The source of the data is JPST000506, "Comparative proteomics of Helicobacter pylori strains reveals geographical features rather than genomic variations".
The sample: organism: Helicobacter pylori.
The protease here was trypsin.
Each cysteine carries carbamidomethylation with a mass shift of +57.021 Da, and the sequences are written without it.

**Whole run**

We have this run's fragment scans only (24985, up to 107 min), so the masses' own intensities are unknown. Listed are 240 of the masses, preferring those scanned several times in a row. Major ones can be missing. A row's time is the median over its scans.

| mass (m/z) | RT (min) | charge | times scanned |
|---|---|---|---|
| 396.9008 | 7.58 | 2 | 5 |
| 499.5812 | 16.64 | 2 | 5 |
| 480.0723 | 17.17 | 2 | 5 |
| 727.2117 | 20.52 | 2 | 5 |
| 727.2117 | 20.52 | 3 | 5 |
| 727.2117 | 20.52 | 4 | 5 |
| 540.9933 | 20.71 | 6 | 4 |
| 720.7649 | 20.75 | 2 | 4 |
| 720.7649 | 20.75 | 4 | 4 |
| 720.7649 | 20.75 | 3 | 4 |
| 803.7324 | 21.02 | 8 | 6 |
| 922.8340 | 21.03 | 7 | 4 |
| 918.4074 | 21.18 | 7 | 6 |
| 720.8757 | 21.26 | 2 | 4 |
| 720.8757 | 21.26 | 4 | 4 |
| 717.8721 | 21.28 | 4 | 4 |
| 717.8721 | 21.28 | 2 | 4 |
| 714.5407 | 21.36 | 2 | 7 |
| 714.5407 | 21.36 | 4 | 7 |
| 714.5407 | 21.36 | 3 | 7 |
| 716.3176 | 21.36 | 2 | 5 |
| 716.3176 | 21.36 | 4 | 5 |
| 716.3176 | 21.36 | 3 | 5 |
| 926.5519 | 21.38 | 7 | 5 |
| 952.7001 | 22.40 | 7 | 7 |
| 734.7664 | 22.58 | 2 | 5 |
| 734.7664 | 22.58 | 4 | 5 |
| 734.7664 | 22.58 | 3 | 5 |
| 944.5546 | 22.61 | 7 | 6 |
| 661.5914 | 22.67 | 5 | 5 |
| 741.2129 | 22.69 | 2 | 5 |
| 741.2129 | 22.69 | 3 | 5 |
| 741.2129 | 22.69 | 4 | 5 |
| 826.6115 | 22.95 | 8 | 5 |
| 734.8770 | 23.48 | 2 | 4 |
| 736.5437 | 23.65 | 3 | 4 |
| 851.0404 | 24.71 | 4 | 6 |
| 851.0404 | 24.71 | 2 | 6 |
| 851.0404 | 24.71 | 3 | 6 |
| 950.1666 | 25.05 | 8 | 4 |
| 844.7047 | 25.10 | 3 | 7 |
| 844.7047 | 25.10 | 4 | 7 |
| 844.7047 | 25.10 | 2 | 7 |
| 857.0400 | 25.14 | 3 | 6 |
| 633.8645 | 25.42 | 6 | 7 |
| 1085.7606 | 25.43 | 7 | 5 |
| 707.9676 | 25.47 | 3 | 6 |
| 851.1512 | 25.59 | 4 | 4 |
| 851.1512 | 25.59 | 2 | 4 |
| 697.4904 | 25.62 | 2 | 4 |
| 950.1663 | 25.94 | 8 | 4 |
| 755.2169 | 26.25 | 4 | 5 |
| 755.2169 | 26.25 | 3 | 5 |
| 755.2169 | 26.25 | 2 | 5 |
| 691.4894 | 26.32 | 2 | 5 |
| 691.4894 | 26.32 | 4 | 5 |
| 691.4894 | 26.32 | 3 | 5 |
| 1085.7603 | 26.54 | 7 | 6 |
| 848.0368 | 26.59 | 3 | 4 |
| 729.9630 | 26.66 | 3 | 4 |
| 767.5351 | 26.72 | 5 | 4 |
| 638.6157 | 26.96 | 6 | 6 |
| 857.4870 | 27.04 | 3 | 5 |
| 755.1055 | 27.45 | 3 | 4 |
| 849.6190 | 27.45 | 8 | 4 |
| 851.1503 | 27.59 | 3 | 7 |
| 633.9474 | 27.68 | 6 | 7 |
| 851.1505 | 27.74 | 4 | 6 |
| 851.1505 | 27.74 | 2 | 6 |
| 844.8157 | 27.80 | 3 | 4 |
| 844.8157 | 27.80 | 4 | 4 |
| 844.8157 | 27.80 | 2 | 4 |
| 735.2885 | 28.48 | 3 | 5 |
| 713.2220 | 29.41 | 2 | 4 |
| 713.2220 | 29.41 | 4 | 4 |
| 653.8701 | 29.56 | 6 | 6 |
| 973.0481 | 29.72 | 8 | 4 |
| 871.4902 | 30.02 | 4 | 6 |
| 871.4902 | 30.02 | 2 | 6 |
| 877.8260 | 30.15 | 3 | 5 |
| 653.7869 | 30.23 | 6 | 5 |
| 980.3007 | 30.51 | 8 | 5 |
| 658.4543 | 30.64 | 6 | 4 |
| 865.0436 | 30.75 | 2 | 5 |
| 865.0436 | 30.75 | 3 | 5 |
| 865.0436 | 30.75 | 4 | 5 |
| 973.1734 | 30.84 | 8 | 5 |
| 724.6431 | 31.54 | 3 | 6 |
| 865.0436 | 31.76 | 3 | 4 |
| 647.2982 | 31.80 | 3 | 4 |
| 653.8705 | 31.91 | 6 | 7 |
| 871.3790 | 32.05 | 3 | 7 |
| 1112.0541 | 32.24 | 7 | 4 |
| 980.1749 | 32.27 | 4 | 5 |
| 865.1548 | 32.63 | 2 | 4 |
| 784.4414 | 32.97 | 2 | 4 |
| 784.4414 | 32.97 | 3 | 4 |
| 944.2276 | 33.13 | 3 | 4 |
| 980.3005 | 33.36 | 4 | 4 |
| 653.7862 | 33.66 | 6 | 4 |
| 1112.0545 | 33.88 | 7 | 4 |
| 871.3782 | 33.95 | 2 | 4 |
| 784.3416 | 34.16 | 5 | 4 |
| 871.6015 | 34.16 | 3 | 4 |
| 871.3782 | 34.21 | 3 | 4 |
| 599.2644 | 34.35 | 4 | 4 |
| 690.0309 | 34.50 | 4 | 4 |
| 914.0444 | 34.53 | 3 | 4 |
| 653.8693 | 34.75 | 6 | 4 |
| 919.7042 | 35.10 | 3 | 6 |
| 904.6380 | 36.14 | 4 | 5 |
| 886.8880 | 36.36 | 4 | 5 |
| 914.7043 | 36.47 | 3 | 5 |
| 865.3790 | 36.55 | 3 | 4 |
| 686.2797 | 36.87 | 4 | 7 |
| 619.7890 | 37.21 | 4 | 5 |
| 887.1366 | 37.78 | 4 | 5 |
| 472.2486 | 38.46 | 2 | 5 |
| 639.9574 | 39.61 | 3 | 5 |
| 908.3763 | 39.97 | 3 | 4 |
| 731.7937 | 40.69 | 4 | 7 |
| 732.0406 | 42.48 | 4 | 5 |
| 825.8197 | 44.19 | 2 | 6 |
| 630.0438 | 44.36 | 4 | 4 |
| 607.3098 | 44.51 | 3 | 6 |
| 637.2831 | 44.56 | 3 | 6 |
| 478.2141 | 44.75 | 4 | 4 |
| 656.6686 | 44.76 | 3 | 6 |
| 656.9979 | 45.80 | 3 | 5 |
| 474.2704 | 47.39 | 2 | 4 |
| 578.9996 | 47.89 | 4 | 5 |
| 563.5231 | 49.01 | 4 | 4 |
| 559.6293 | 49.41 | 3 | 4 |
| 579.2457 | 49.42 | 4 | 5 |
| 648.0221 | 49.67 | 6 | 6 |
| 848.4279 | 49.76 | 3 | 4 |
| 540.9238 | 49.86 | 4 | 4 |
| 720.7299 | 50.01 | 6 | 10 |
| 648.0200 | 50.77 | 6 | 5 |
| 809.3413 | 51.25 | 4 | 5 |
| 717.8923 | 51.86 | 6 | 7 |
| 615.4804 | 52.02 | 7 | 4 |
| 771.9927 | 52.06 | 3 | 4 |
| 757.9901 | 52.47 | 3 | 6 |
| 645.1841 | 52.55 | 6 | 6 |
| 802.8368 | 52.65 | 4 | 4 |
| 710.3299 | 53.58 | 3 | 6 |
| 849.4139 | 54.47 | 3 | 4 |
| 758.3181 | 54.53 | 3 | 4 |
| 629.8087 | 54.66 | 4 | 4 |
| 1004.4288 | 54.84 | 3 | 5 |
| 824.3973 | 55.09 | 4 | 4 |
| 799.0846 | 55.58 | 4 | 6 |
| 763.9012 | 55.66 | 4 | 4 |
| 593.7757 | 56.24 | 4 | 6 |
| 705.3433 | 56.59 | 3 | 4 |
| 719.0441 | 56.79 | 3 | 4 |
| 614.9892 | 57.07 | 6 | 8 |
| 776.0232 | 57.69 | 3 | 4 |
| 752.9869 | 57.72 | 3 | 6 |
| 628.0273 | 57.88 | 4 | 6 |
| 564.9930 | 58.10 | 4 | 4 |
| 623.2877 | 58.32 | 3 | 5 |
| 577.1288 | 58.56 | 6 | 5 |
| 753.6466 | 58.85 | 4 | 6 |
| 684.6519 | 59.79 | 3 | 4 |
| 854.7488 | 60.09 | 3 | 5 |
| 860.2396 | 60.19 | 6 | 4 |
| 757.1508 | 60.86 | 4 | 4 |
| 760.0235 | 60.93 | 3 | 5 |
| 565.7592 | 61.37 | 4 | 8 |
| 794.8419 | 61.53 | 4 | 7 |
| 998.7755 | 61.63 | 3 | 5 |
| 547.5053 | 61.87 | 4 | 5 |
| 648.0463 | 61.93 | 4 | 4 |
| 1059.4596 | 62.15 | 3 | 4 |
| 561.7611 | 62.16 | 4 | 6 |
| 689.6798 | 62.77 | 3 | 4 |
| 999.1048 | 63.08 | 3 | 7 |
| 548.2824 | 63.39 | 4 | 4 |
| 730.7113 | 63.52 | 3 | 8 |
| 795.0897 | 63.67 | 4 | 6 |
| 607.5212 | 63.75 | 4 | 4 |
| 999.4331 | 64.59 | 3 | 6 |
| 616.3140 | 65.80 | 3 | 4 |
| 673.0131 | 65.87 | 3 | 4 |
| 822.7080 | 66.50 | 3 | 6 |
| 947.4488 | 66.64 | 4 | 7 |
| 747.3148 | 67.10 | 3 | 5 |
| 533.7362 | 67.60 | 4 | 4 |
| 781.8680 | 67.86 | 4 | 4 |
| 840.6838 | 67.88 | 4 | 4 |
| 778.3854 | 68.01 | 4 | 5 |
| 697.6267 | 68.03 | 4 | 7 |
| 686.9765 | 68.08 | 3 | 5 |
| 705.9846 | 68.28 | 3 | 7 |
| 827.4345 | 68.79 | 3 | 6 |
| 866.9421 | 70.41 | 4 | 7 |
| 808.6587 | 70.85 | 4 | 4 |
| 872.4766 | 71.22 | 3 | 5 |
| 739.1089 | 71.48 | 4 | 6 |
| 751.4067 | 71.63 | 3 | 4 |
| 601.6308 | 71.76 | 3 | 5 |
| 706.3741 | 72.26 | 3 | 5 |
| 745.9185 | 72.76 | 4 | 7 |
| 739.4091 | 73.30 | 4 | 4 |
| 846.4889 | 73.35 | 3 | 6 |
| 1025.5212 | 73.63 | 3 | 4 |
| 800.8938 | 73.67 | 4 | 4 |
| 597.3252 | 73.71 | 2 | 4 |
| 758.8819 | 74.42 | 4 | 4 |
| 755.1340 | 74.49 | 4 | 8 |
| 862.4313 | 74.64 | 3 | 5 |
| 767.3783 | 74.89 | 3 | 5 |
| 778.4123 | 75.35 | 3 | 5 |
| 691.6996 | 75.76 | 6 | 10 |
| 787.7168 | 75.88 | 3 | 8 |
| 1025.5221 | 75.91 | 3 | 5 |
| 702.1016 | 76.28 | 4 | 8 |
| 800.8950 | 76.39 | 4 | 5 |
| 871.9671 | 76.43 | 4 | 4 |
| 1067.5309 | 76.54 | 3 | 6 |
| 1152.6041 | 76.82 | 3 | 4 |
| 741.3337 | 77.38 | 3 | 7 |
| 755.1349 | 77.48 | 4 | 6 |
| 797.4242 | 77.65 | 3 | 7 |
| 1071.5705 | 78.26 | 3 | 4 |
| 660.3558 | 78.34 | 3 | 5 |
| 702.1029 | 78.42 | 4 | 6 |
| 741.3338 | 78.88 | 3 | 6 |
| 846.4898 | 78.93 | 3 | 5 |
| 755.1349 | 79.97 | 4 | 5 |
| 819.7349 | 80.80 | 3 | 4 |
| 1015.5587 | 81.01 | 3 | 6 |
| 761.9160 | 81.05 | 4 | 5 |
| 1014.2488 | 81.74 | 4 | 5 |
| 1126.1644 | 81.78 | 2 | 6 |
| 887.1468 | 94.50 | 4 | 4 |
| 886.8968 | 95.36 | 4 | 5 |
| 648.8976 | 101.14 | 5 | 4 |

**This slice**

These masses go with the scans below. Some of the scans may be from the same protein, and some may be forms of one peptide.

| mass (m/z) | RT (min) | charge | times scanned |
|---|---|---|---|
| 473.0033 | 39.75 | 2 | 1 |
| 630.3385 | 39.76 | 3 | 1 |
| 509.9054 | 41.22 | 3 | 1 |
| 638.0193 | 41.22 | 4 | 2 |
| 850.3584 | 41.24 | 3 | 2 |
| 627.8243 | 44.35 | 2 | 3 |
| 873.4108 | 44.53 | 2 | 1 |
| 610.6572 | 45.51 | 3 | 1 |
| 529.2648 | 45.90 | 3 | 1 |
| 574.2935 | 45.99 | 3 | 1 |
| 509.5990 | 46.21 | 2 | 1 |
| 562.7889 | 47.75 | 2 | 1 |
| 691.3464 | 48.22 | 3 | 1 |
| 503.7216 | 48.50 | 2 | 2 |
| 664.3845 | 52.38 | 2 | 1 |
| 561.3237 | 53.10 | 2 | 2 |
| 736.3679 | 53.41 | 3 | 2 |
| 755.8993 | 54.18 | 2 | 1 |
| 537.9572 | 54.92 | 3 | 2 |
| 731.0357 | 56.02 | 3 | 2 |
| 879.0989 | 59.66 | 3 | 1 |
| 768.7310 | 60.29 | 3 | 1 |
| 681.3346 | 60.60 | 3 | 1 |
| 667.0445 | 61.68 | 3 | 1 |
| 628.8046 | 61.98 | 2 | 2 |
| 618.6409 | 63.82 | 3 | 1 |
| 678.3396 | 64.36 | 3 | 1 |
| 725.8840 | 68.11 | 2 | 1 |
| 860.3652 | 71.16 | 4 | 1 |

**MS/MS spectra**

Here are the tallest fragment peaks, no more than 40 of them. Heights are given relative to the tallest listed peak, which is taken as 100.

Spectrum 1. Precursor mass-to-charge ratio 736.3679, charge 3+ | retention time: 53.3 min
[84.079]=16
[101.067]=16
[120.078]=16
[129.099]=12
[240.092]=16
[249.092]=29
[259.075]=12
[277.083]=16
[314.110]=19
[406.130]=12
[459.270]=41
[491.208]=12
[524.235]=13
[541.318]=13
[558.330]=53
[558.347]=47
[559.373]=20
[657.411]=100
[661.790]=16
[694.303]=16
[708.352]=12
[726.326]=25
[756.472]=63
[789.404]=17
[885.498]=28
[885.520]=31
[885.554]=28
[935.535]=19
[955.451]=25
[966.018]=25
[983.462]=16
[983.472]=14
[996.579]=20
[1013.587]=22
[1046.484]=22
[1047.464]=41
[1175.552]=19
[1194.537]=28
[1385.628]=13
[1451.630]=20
Interpreted peaks: y4 at 459.270, y5 +V at 558.330, y6 +V at 657.411, y7 +V at 756.472, y8 +E at 885.520, y9 +Q at 1013.587, y16 2+ at 966.018, b2 +M[+15.9949]E at 277.083, b3 +E at 406.130, b8 at 1047.464, b8 2+ at 524.235, b9 +F at 1194.537, b10 2+ +Q at 661.790, b11 +E at 1451.630, b11 2+ at 726.326, y5-NH3 at 541.318, y9-NH3 at 996.579, b2-H2O at 259.075, b8-CH4SO at 983.462, a2 at 249.092, Imm-F at 120.078
Peptide candidates: {"M[+15.9949]EEINREEFQEVVVNIGR": "almost certain, 99%"}

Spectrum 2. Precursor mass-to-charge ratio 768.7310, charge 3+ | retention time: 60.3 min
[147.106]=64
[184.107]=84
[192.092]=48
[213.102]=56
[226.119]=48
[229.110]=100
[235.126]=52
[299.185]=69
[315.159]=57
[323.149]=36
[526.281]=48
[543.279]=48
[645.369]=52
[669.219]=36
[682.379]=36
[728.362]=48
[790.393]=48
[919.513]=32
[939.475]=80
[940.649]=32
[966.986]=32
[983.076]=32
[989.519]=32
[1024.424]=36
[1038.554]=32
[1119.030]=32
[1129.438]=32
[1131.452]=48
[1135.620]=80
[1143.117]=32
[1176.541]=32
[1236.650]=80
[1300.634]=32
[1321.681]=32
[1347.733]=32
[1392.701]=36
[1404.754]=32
Interpreted peaks: y6 at 645.369, y8 +YM at 939.475, y9 +V at 1038.554, y10 +P at 1135.620, y11 +T at 1236.650, b5 at 543.279, b5-NH3 at 526.281, b13-H2O at 1347.733
Peptide candidates: {"DLVNTPPM[+15.9949]IATPVYMAEVAQK": "highly likely, 90%"}

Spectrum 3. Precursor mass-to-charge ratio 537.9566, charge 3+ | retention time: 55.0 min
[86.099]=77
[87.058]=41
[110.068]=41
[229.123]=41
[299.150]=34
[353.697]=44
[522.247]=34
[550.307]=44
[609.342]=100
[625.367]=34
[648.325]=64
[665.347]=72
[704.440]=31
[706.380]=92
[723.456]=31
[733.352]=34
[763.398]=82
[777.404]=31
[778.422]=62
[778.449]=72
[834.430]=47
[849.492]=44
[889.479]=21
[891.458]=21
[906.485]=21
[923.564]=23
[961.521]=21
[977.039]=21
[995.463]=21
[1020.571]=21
Interpreted peaks: y5 at 609.342, y6 +P at 706.380, y6 2+ at 353.697, y7 +G at 763.398, y8 +A at 834.430, b4 at 550.307, b5 +D at 665.347, b6 +I at 778.422, b7 +A at 849.492, b8 +G at 906.485, b13 2+ at 733.352, y12-NH3 2+ at 648.325, int ID at 229.123, Imm-L/I at 86.099
Peptide candidates: {"WLHIDIAGPAYVEK": "almost certain, 99%"}

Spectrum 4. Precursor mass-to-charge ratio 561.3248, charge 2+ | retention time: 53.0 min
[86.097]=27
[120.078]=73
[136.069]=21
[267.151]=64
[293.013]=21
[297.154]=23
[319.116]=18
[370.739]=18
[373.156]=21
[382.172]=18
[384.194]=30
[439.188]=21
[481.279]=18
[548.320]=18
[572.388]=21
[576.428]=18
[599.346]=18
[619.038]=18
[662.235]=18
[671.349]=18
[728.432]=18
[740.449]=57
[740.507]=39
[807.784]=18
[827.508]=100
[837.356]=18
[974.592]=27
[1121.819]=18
Interpreted peaks: y5 at 572.388, y7 +PA at 740.449, y7 2+ at 370.739, y8 +S at 827.508, y9 +F at 974.592, b3 +FFS at 382.172, a2 at 267.151, int PAQ at 297.154, int SPAQ at 384.194, int PAQLA at 481.279, Imm-L/I at 86.097, Imm-F at 120.078
Peptide candidates: {"FFSPAQLALK": "highly likely, 90%"}

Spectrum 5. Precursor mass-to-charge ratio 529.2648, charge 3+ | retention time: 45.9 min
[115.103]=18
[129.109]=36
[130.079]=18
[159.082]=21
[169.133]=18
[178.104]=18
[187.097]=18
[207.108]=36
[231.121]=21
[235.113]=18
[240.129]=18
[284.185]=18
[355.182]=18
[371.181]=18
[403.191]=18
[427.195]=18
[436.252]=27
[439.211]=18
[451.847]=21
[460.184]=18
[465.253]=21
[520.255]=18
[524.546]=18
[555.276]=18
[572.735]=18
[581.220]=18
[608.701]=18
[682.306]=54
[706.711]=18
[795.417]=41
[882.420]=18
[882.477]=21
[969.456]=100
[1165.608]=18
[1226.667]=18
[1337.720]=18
Interpreted peaks: y3 +YEK at 439.211, y5 +EN at 682.306, y6 +L at 795.417, y7 +S at 882.420, y8 +S at 969.456, y10 +PV at 1165.608, b2 +AY at 235.113, b4-H2O at 403.191, a2 at 207.108
Peptide candidates: {"AYSVPVSSLENYEK": "almost certain, 99%"}

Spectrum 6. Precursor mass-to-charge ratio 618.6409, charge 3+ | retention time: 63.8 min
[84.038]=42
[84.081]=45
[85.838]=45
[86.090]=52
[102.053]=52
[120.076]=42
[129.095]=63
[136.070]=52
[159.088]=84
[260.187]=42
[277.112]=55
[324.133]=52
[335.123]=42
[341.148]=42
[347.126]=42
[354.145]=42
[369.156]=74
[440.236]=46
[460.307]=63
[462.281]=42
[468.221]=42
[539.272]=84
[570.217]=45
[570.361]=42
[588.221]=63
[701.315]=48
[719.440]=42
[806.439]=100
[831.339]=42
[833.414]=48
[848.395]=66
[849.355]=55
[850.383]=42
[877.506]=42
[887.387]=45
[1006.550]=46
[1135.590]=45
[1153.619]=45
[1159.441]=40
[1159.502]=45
Interpreted peaks: y2 +LK at 260.187, y4 +SL at 460.307, y6 +MQ at 719.440, y7 +S at 806.439, y8 +A at 877.506, y9 +E at 1006.550, y10 +F at 1153.619, b6 at 588.221, b7 +I at 701.315, b8 +F at 848.395, y5-H2O at 570.361, y10-H2O at 1135.590, b4-H2O at 354.145, b6-H2O at 570.217, b8-NH3 at 831.339, a1 at 102.053, Imm-K-NH3 at 84.081
Peptide candidates: {"EGANSEIFEASMQSLLK": "almost certain, 99%"}

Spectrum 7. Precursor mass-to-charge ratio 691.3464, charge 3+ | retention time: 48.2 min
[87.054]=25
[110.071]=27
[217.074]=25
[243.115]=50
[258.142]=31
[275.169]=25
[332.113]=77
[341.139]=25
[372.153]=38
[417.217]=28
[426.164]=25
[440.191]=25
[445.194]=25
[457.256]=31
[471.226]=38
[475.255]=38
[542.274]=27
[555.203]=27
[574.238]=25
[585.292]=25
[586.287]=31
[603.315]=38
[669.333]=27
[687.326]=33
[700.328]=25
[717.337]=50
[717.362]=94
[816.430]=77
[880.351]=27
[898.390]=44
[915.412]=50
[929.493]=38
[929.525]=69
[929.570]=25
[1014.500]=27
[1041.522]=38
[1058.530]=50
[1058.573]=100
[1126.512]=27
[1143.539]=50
Interpreted peaks: y2 +QK at 275.169, y4 +EA at 475.255, y5 +Q at 603.315, y6 +N at 717.362, y7 +V at 816.430, y8 +I at 929.493, y9 +E at 1058.530, b3 +TDD at 332.113, b4 +L at 445.194, b5 +E at 574.238, b6 +L at 687.326, b8 +NN at 915.412, b9 +V at 1014.500, b10 +E at 1143.539, y2-NH3 at 258.142, y4-H2O at 457.256, y5-H2O at 585.292, y5-NH3 at 586.287, y6-NH3 at 700.328, y9-NH3 at 1041.522, b6-H2O at 669.333, b8-NH3 at 898.390, b10-NH3 at 1126.512, int NQ at 243.115, int NQE at 372.153, int ELNN at 471.226, Imm-N at 87.054
Peptide candidates: {"TDDLELNNVEIVNQEAQK": "almost certain, 99%"}

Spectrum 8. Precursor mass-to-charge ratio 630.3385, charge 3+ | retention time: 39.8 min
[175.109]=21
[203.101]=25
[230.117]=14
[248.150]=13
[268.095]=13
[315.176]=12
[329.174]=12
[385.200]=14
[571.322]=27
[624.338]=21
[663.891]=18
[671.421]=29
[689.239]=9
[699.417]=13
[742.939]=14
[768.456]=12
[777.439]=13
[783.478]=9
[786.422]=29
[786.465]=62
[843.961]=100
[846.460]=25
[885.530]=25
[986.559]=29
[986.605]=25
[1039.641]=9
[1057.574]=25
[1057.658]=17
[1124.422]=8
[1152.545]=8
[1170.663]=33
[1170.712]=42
Interpreted peaks: y6 at 671.421, y7 +D at 786.465, y8 +V at 885.530, y9 +T at 986.559, y10 +A at 1057.574, y11 +L at 1170.663, y13 2+ +GV at 663.891, y14 2+ +A at 699.417, y15 2+ +S at 742.939, y16 2+ +S at 786.422, y17 2+ +D at 843.961, b2 +TT at 203.101, y7-H2O at 768.456, y7-NH3 2+ at 385.200, y16-H2O 2+ at 777.439, a2 at 175.109, precursor-H2O 3+ at 624.338
Peptide candidates: {"TTDSSAGVLATVDGRPITK": "almost certain, 99%"}

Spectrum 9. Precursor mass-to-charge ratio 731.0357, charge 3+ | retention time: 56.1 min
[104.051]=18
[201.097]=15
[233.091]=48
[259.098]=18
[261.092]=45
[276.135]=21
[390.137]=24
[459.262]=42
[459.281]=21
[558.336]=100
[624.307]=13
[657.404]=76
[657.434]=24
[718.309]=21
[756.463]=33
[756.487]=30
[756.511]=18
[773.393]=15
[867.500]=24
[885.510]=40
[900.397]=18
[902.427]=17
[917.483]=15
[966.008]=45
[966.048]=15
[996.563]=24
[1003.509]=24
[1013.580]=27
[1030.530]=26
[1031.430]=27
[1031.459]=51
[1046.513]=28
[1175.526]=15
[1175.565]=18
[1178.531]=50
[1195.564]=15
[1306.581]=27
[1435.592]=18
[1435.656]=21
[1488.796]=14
Against scan 1, this peptide measures about 16.00 Da lighter. Shared peaks include that scan's y4, y5, y6, y7, y8, y9 and y16 2+. Shifted by that mass: that scan's b2 to 261.092, b3 to 390.137, b8 to 1031.459, b9 to 1178.531.
Interpreted peaks: y4 at 459.262, y5 +V at 558.336, y6 +V at 657.404, y7 +V at 756.463, y8 +E at 885.510, y9 +Q at 1013.580, y16 2+ at 966.008, y17 2+ +E at 1030.530, b2 +ME at 261.092, b3 +E at 390.137, b6 +INR at 773.393, b7 +E at 902.427, b8 +E at 1031.459, b9 +F at 1178.531, b10 +Q at 1306.581, b11 +E at 1435.592, b11 2+ at 718.309, y8-H2O at 867.500, y9-NH3 at 996.563, a2 at 233.091, int EE at 259.098, int FQ at 276.135, Imm-M at 104.051
Peptide candidates: {"MEEINREEFQEVVVNIGR": "almost certain, 99%"}

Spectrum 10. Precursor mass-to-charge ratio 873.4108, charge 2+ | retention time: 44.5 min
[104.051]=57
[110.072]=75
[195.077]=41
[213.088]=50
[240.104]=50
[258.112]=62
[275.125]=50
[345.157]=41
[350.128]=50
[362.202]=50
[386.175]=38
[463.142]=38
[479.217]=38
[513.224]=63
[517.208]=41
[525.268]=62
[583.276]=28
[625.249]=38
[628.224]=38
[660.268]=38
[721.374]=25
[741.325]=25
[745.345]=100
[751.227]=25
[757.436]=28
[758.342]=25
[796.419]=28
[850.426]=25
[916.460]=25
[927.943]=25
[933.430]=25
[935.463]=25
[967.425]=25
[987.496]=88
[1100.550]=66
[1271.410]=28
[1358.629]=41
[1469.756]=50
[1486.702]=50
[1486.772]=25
Interpreted peaks: y4 at 362.202, y5 +Y at 525.268, y7 +GY at 745.345, y9 +IE at 987.496, y10 +I at 1100.550, y12 +EE at 1358.629, y13 +Q at 1486.702, b4 at 517.208, b5-H2O at 628.224, b6-H2O at 741.325, int EGY at 350.128, Imm-M at 104.051
Peptide candidates: {"MQQEEIIEGYYGASK": "almost certain, 99%"}

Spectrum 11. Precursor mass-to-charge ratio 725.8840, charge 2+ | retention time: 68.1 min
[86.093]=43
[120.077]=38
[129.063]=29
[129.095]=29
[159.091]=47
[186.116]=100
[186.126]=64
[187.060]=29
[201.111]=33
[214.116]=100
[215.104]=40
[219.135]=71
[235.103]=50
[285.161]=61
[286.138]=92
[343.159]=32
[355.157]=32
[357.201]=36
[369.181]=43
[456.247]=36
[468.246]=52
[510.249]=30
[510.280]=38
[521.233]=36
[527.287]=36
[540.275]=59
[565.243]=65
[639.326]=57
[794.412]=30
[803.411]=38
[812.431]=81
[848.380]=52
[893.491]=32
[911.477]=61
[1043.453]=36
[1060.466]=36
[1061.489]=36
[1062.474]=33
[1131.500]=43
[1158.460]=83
Interpreted peaks: y2 +SL at 219.135, y5 +FSS at 540.275, y6 +V at 639.326, b5 at 527.287, b8 +EGV at 812.431, b9 +V at 911.477, b5-NH3 at 510.249, b8-H2O at 794.412, b9-H2O at 893.491, int GDI at 286.138
Peptide candidates: {"QGDIIEGVVFSSSL": "highly likely, 90%"}

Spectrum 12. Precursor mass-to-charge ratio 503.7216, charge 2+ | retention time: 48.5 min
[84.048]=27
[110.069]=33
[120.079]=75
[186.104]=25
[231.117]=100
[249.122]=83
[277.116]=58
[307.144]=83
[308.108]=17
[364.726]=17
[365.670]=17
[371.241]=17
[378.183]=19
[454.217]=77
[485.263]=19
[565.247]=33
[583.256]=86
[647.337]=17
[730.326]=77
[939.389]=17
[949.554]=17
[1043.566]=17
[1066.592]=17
Interpreted peaks: y2 +CK at 307.144, y3 +F at 454.217, y4 +E at 583.256, y5 +F at 730.326, y5 2+ at 365.670, b2 +EF at 277.116, y4-H2O at 565.247, a2 at 249.122, int FC at 308.108, Imm-E-H2O at 84.048, Imm-F at 120.079
Peptide candidates: {"EFFEFCK": "almost certain, 99%"}

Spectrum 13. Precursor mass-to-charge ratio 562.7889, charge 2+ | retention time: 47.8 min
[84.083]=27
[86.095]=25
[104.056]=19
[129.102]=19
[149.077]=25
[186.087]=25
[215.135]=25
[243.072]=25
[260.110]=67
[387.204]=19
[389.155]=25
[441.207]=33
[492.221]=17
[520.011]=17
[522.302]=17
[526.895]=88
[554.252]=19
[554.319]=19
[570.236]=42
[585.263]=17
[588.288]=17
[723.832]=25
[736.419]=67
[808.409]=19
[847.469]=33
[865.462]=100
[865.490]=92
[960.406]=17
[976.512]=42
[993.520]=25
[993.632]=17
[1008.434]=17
Interpreted peaks: y4 at 522.302, y6 +TL at 736.419, y7 +E at 865.462, y8 +Q at 993.520, b2 +MQ at 260.110, b3 +E at 389.155, y1-H2O at 129.102, y7-H2O at 847.469, y8-NH3 at 976.512, b2-NH3 at 243.072, b5-H2O at 585.263, a1 at 104.056, precursor-NH3 2+ at 554.252, Imm-K-NH3 at 84.083, Imm-L/I at 86.095
Peptide candidates: {"MQETLDFIK": "almost certain, 99%"}

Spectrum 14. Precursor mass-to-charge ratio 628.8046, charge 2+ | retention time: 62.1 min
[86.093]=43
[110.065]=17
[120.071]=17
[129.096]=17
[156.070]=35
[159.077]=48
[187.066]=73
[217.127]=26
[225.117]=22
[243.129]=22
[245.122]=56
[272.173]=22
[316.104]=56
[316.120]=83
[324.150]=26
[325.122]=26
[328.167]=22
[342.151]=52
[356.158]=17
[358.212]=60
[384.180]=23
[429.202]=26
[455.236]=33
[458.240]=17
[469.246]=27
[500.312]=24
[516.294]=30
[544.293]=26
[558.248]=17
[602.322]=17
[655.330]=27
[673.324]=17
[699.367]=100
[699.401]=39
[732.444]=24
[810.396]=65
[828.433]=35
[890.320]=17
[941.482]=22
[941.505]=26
Interpreted peaks: y2 +WH at 342.151, y3 +L at 455.236, y4 +F at 602.322, y5 +P at 699.367, y6 +E at 828.433, y7 +I at 941.482, b2 +DA at 187.066, b3 +E at 316.120, b4 +I at 429.202, b5 +E at 558.248, y2-H2O at 324.150, y6-H2O at 810.396, a2 at 159.077, int PFL at 358.212, int PFLW at 544.293
Peptide candidates: {"DAEIEPFLWH": "almost certain, 99%"}

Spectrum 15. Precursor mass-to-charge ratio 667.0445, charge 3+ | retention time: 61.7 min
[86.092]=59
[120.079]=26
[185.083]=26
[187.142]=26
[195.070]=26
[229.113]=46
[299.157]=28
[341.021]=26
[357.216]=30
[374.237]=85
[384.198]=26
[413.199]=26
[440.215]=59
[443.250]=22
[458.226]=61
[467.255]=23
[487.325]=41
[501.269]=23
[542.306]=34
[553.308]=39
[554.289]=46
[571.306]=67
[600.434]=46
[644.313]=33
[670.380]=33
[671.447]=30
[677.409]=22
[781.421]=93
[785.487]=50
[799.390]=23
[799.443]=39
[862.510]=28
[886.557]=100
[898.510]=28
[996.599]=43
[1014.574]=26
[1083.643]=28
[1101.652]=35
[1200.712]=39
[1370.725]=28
Interpreted peaks: y3 +NIK at 374.237, y4 +I at 487.325, y6 +AI at 671.447, y7 +N at 785.487, y8 +T at 886.557, y9 +Q at 1014.574, y10 +S at 1101.652, y11 +V at 1200.712, b4 at 458.226, b5 +I at 571.306, b6 +V at 670.380, b7 +E at 799.443, b8 +V at 898.510, y3-NH3 at 357.216, y9-H2O at 996.599, y10-H2O at 1083.643, y10-H2O 2+ at 542.306, b4-H2O at 440.215, b5-H2O at 553.308, b5-NH3 at 554.289, b7-H2O at 781.421, int TDLI at 443.250
Peptide candidates: {"QTDLIVEVSQTNAIINIK": "almost certain, 99%"}

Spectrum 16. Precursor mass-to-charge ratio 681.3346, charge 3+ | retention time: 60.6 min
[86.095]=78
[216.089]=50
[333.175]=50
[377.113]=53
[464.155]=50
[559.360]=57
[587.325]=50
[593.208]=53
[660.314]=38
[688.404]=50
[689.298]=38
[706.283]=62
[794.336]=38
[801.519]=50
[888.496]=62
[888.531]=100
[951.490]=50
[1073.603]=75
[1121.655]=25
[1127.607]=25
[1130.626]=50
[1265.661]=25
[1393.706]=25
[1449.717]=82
Interpreted peaks: y3 +EGK at 333.175, y5 +LL at 559.360, y6 +E at 688.404, y8 +SL at 888.496, y11 +GGA at 1073.603, y12 +G at 1130.626, b3 +DNM[+15.9949] at 377.113, b4 +S at 464.155, b5-H2O at 593.208, b6-CH4SO at 660.314, b6-H2O at 706.283, b7-NH3 at 794.336, Imm-L/I at 86.095
Peptide candidates: {"DNM[+15.9949]SFISTGGGASLELLEGK": "highly likely, 90%"}

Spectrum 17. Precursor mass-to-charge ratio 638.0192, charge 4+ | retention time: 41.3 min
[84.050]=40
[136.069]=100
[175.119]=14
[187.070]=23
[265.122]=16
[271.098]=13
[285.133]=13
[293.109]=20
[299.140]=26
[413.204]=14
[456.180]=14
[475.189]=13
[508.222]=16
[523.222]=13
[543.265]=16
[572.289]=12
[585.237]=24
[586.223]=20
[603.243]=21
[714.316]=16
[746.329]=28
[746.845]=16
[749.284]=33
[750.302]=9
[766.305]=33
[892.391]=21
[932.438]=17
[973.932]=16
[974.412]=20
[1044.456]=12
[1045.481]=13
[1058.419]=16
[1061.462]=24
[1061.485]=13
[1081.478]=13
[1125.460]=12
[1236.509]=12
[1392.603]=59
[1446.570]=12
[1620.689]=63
Interpreted peaks: y1 +R at 175.119, y7 at 932.438, y8 +E at 1061.485, y11 +DSE at 1392.603, y12 2+ +V at 746.329, y13 +E at 1620.689, y14 2+ +Y at 892.391, y15 2+ +Y at 973.932, y17 2+ +SQ at 1081.478, b2 +DA at 187.070, b5 +SNS at 475.189, b6 +Q at 603.243, b7 +Y at 766.305, b9 +YE at 1058.419, y4-NH3 at 543.265, y8-NH3 at 1044.456, b6-H2O at 585.237, b6-NH3 at 586.223, b7-NH3 at 749.284, int YYE at 456.180
Peptide candidates: {"DASNSQYYEVDSEEGEWNRDR": "almost certain, 99%"}

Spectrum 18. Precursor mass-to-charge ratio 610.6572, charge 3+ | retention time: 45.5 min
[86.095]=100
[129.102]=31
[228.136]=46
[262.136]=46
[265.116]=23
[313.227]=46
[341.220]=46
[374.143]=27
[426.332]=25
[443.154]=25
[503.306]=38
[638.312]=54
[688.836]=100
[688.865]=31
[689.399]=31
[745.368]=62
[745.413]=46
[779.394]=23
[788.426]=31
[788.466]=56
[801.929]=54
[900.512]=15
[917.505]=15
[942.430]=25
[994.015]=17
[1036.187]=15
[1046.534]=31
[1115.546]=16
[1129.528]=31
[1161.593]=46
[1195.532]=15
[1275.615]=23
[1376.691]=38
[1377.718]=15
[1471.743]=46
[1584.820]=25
Interpreted peaks: y2 +DK at 262.136, y4 +KI at 503.306, y7 +IAT at 788.466, y8 +E at 917.505, y9 +E at 1046.534, y10 +D at 1161.593, y11 +N at 1275.615, y11 2+ at 638.312, y12 +T at 1376.691, y12 2+ at 688.836, y13 2+ +L at 745.413, y14 2+ +I at 801.929, b3 +GGL at 228.136, b4 +I at 341.220, y1-H2O at 129.102, y8-NH3 at 900.512, y13-H2O at 1471.743, y14-H2O at 1584.820, Imm-L/I at 86.095, y12 iso1 at 1377.718
Peptide candidates: {"GGLILTNDEEIATKIDK": "highly likely, 90%"}

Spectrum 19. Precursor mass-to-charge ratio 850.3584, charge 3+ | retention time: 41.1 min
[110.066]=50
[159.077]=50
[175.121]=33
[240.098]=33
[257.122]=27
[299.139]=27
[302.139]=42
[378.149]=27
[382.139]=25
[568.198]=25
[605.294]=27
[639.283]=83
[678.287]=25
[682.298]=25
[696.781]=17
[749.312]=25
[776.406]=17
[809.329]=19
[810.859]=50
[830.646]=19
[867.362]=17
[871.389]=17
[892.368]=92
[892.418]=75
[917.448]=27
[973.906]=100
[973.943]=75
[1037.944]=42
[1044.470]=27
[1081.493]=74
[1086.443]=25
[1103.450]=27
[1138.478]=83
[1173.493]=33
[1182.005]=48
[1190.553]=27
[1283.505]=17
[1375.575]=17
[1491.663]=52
Interpreted peaks: y1 +R at 175.121, y9 at 1190.553, y10 2+ +S at 639.283, y11 2+ +D at 696.781, y12 +V at 1491.663, y13 2+ +E at 810.859, y14 2+ +Y at 892.368, y15 2+ +Y at 973.906, y16 2+ +Q at 1037.944, y17 2+ +S at 1081.493, y18 2+ +N at 1138.478, y19 2+ +S at 1182.005, y8-NH3 at 1044.470, y9-NH3 at 1173.493, y11-NH3 at 1375.575, a2 at 159.077, int VDS at 302.139
Peptide candidates: {"DASNSQYYEVDSEEGEWNRDR": "almost certain, 99%"}

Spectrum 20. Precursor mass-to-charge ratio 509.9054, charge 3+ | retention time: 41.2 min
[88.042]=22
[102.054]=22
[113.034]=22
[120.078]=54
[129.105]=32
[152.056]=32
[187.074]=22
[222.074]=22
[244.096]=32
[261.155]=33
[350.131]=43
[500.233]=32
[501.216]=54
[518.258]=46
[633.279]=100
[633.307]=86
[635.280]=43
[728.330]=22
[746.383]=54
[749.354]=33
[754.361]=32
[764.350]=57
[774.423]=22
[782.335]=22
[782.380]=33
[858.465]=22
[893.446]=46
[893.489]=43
Interpreted peaks: y2 +NK at 261.155, y4 +QE at 518.258, y5 +D at 633.279, y6 +L at 746.383, y7 +F at 893.446, b3 +YEG at 350.131, b6 +EGV at 635.280, b7 +F at 782.335, y1-H2O at 129.105, y4-H2O at 500.233, y4-NH3 at 501.216, y6-H2O at 728.330, b7-H2O at 764.350, int EG at 187.074, int DQ at 244.096, Imm-D at 88.042, Imm-E at 102.054, Imm-F at 120.078
Peptide candidates: {"YEGEGVFLDQENK": "almost certain, 99%"}

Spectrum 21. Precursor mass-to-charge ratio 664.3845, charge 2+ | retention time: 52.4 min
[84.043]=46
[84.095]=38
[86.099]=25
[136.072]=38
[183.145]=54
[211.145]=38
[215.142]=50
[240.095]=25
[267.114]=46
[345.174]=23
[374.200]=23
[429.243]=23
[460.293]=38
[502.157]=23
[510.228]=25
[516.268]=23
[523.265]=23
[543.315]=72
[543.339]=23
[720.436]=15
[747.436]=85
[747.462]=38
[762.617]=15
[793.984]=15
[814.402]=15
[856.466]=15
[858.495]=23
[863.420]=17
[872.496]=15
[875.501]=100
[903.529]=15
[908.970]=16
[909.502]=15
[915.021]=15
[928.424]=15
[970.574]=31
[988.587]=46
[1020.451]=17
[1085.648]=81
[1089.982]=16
Interpreted peaks: y4 at 460.293, y7 +SSI at 747.436, y8 +Q at 875.501, y9 +L at 988.587, y10 +P at 1085.648, y10 2+ at 543.315, y8-NH3 at 858.495, y8-H2O 2+ at 429.243, y9-H2O at 970.574, a2 at 215.142, int LP at 211.145, Imm-E-H2O at 84.043, Imm-L/I at 86.099
Peptide candidates: {"ELPLQSSIATLR": "highly likely, 90%"}

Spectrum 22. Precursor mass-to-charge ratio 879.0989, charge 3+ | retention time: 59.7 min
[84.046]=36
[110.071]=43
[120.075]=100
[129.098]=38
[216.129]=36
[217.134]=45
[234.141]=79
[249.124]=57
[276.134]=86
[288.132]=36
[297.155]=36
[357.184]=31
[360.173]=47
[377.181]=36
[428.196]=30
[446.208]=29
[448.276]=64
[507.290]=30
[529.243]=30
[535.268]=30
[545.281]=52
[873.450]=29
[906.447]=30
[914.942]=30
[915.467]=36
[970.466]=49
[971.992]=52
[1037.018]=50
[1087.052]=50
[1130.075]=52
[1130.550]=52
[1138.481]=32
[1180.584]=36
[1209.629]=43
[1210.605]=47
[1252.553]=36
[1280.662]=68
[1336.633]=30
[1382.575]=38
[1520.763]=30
Interpreted peaks: y2 +SK at 234.141, y4 +LT at 448.276, y10 at 1210.605, y16 2+ at 914.942, y18 2+ +MI at 1037.018, y20 2+ +SV at 1130.075, y21 2+ +T at 1180.584, b3 +AGF at 276.134, b4 +T at 377.181, y2-H2O at 216.129, y16-NH3 2+ at 906.447, b5-H2O at 446.208, b6-H2O at 545.281, b13-H2O at 1336.633, precursor-NH3 3+ at 873.450, Imm-E-H2O at 84.046, Imm-H at 110.071
Peptide candidates: {"AGFTSVMIDASHHAFEEN[+0.9840]LELTSK": "less likely, 35%"}

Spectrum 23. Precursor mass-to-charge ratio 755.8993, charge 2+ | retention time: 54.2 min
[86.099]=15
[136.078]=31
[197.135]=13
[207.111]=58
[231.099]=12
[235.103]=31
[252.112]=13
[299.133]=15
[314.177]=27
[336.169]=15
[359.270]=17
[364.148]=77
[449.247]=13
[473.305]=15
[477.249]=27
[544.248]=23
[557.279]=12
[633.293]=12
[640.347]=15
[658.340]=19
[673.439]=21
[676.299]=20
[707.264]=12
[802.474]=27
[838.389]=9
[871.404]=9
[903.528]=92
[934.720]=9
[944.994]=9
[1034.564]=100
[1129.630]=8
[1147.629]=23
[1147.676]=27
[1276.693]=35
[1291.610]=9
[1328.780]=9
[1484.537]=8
Interpreted peaks: y3 +IVK at 359.270, y4 +N at 473.305, y6 +SL at 673.439, y7 +E at 802.474, y8 +T at 903.528, y9 +M at 1034.564, y10 +I at 1147.629, y11 +E at 1276.693, b2 +YA at 235.103, b3 +E at 364.148, b4 +I at 477.249, b7 +MTE at 838.389, y10-H2O at 1129.630, a2 at 207.111, a3 at 336.169, a4 at 449.247, int TE at 231.099, int AEI at 314.177, Imm-L/I at 86.099, Imm-Y at 136.078
Peptide candidates: {"YAEIMTESLNIVK": "almost certain, 99%"}

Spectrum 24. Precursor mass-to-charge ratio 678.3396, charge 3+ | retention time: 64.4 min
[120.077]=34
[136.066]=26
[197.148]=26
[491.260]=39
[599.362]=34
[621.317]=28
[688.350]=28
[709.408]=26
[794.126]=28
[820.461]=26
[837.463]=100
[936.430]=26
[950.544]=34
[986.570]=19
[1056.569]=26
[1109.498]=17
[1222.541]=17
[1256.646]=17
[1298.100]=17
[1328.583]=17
Interpreted peaks: y6 at 709.408, y7 +Q at 837.463, y8 +I at 950.544, b8 at 936.430, y5-NH3 at 621.317
Peptide candidates: {"ESQVFSEEFIQAYQSLK": "highly likely, 90%"}

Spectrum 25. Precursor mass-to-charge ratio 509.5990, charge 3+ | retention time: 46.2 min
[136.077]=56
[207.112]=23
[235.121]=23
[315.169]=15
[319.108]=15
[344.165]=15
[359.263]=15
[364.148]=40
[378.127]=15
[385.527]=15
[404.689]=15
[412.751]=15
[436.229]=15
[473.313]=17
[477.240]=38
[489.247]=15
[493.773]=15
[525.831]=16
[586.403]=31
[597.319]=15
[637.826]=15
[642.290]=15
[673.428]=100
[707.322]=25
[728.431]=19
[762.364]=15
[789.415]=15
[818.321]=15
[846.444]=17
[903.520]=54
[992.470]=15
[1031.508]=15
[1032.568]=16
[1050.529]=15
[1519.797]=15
Against scan 23, this peptide measures about 15.99 Da heavier. Shared peaks include scan 23's b3, b4, y3, y4, y6 and y8.
Interpreted peaks: y3 +IVK at 359.263, y4 +N at 473.313, y5 +L at 586.403, y6 +S at 673.428, y8 +TE at 903.520, y9 +M[+15.9949] at 1050.529, b3 +YAE at 364.148, b4 +I at 477.240, y9-H2O at 1032.568, y11-H2O 2+ at 637.826, b6-H2O at 707.322, a2 at 207.112, int SLN at 315.169, Imm-Y at 136.077
Peptide candidates: {"YAEIM[+15.9949]TESLNIVK": "almost certain, 99%"}

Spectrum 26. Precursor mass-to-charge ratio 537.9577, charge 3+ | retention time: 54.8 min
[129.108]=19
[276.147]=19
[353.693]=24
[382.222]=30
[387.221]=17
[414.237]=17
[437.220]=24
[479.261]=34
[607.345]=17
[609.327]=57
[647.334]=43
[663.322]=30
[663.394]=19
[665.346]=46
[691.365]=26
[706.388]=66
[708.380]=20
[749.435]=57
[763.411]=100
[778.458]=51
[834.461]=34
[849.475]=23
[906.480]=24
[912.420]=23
Same precursor as scan 3 and at about the same time. The peaks in common include scan 3's b5, b7, b8, y5, y6, y6 2+ and y7.
Interpreted peaks: y2 +EK at 276.147, y5 +AYV at 609.327, y6 +P at 706.388, y6 2+ at 353.693, y7 +G at 763.411, y8 +A at 834.461, b3 +WLH at 437.220, b5 +ID at 665.346, b6 +I at 778.458, b7 +A at 849.475, b8 +G at 906.480, b5-H2O at 647.334, int LHID at 479.261
Peptide candidates: {"WLHIDIAGPAYVEK": "almost certain, 99%"}

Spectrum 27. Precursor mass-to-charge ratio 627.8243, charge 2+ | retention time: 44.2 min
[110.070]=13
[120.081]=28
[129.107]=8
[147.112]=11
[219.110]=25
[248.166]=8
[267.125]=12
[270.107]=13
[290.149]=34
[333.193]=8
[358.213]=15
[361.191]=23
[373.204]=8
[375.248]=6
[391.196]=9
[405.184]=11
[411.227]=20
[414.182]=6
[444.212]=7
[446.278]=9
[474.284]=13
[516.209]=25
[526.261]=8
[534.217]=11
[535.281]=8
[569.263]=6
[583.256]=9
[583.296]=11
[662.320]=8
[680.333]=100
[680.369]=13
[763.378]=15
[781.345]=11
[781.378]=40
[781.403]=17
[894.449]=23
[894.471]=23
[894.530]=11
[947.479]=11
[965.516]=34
Interpreted peaks: y1 +K at 147.112, y2 +T at 248.166, y3 +Y at 411.227, y4 +D at 526.261, y5 +G at 583.256, y6 +P at 680.333, y7 +T at 781.378, y7 2+ at 391.196, y8 +L at 894.449, y9 +A at 965.516, b3 +AAF at 290.149, b4 +A at 361.191, b5 +L at 474.284, y1-H2O at 129.107, y6-H2O at 662.320, y7-H2O at 763.378, y9-H2O at 947.479, y11-H2O 2+ at 583.296, a4 at 333.193, a5 at 446.278, int PGD at 270.107, Imm-F at 120.081
Peptide candidates: {"AAFALTPGDYTK": "almost certain, 99%"}

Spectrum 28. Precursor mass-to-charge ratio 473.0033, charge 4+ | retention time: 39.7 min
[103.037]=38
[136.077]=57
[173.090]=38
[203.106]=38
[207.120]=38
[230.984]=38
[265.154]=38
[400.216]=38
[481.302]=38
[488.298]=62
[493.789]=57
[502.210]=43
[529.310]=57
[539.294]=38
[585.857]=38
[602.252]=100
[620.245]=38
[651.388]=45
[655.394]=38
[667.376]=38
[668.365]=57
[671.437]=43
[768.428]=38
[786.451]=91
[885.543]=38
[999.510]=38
Same neutral mass as scan 8, in a different charge state and at about the same time. Shared peaks include scan 8's b2, y7 and y8.
Interpreted peaks: y6 at 671.437, y7 +D at 786.451, y8 +V at 885.543, y9 2+ +T at 493.789, y10 2+ +A at 529.310, y11 2+ +L at 585.857, b2 +TT at 203.106, b7 at 620.245, y7-H2O at 768.428, y13-NH3 2+ at 655.394, b7-H2O at 602.252
Peptide candidates: {"TTDSSAGVLATVDGRPITK": "highly likely, 90%"}

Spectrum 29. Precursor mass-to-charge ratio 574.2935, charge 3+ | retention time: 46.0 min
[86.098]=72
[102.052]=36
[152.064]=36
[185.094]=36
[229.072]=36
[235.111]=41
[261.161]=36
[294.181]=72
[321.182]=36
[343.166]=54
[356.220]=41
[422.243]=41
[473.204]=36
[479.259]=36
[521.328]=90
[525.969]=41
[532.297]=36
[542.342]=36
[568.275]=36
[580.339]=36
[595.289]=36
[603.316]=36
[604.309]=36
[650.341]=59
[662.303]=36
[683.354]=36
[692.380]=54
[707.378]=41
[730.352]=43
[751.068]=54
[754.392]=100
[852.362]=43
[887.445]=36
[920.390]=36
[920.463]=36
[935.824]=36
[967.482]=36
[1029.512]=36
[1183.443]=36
Interpreted peaks: y2 +FK at 294.181, y4 +NL at 521.328, y4 2+ at 261.161, y8 at 967.482, b3 +NKI at 356.220, b7 at 754.392, precursor-H2O 3+ at 568.275, int DIN at 343.166, Imm-L/I at 86.098
Peptide candidates: {"NKIDPGEAM[+15.9949]DINLFK": "highly likely, 90%"}

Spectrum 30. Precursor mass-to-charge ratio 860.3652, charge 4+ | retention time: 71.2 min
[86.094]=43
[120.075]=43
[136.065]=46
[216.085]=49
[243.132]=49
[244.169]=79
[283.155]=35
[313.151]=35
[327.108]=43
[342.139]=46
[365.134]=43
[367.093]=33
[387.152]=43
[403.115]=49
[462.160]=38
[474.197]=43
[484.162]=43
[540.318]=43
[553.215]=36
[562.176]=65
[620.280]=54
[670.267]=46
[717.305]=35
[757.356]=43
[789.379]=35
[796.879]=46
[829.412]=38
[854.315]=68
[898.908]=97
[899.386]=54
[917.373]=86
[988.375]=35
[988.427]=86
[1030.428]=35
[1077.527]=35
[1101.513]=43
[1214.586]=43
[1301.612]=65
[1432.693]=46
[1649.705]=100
Interpreted peaks: y2 +PK at 244.169, y5 +DTC at 620.280, y6 +H at 757.356, y7 +C at 917.373, y8 +A at 988.375, y9 +I at 1101.513, y10 +L at 1214.586, y11 +S at 1301.612, y12 +M at 1432.693, y13 2+ +C at 796.879, y14 +G at 1649.705, y15 2+ +F at 898.908, y24 3+ at 899.386, b5-H2O at 562.176, b7-H2O at 854.315, int FGC at 365.134, int VGDD at 387.152, int GDDD at 403.115, int ACHD at 484.162, Imm-L/I at 86.094
Peptide candidates: {"SDDDFYELVGDDDGVFGCMSLIACHDTCPK": "highly likely, 90%"}

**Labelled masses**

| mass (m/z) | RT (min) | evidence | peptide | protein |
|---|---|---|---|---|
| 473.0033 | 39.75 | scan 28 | TTDSSAGVLATVDGRPITK | HP_0175 |
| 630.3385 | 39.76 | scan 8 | TTDSSAGVLATVDGRPITK | HP_0175 |
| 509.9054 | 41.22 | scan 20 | YEGEGVFLDQENK | pepA |
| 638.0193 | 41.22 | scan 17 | DASNSQYYEVDSEEGEWNRDR | glnA |
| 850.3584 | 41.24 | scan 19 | DASNSQYYEVDSEEGEWNRDR | glnA |
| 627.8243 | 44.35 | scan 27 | AAFALTPGDYTK | HP_0175 (or a close relative) |
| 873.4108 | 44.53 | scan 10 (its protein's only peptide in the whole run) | MQQEEIIEGYYGASK | frdC (rests on one peptide) |
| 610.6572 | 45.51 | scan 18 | GGLILTNDEEIATKIDK | a variant or close relative of glyA |
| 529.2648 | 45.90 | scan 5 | AYSVPVSSLENYEK | LPP20 lipofamily protein (A0A238GWW8) |
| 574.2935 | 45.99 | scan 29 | NKIDPGEAM[+15.9949]DINLFK | glnA |
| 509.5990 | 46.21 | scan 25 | YAEIM[+15.9949]TESLNIVK | pepA |
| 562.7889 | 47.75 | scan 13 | MQETLDFIK | ABC transporter substrate-binding protein (A0AAE7TS00) |
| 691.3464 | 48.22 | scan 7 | TDDLELNNVEIVNQEAQK | LPP20 lipofamily protein (A0A238GWW8) |
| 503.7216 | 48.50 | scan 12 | EFFEFCK | glnA |
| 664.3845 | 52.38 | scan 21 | ELPLQSSIATLR | Fumarate reductase iron-sulfur subunit (A0A086RSG6) |
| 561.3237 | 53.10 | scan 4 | FFSPAQLALK | fba |
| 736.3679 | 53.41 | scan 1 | M[+15.9949]EEINREEFQEVVVNIGR | rpsE |
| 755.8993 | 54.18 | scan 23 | YAEIMTESLNIVK | pepA |
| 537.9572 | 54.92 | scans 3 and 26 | WLHIDIAGPAYVEK | pepA |
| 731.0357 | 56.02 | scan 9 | MEEINREEFQEVVVNIGR | rpsE |
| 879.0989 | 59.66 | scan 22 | AGFTSVMIDASHHAFEEN[+0.9840]LELTSK (only a guess) | fba, if the peptide is right |
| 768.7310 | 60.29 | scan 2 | DLVNTPPM[+15.9949]IATPVYMAEVAQK | a variant or close relative of pepA |
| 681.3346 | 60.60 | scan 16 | DNM[+15.9949]SFISTGGGASLELLEGK | pgk |
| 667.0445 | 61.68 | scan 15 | QTDLIVEVSQTNAIINIK | kdsA |
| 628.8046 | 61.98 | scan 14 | DAEIEPFLWH | a variant or close relative of ABC transporter substrate-binding protein (A0AAE7TS00) |
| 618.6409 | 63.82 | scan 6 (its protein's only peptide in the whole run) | EGANSEIFEASMQSLLK | ygiC (rests on one peptide) |
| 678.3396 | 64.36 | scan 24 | ESQVFSEEFIQAYQSLK | glnA |
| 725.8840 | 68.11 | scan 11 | QGDIIEGVVFSSSL | a variant or close relative of Peptidyl-prolyl cis-trans isomerase (A0A221J901) |
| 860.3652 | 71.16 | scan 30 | SDDDFYELVGDDDGVFGCMSLIACHDTCPK | Fumarate reductase iron-sulfur subunit (A0A086RSG6) |

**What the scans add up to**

- Scans 2, 3, 20, 23, 25 and 26: 4 peptides of Cytosol aminopeptidase (pepA, O25294) or of its close relatives.
- Scans 5 and 7: 2 peptides of LPP20 lipofamily protein (BCM300_01409, A0A238GWW8). These scans cover residues 93-110 and 174-187 of its 303 residues.
- Scans 8, 27 and 28: 2 peptides of Putative peptidyl-prolyl cis-trans isomerase HP_0175 (HP_0175, P56112). These scans cover residues 37-55 and 226-237 of its 299 residues. 1 of the peptides could also come from a close relative.
- Scans 12, 17, 19, 24 and 29: 4 peptides of Glutamine synthetase (glnA, P94845). These scans cover residues 14-20, 152-172, 394-408 and 442-458 of its 481 residues.
- Scans 13 and 14: 2 peptides of ABC transporter substrate-binding protein (HG562_07875, A0AAE7TS00) or of its close relatives.
- Scans 21 and 30: 2 peptides of Fumarate reductase iron-sulfur subunit (HGK51_00885, A0A086RSG6). These scans cover residues 194-235 of its 245 residues.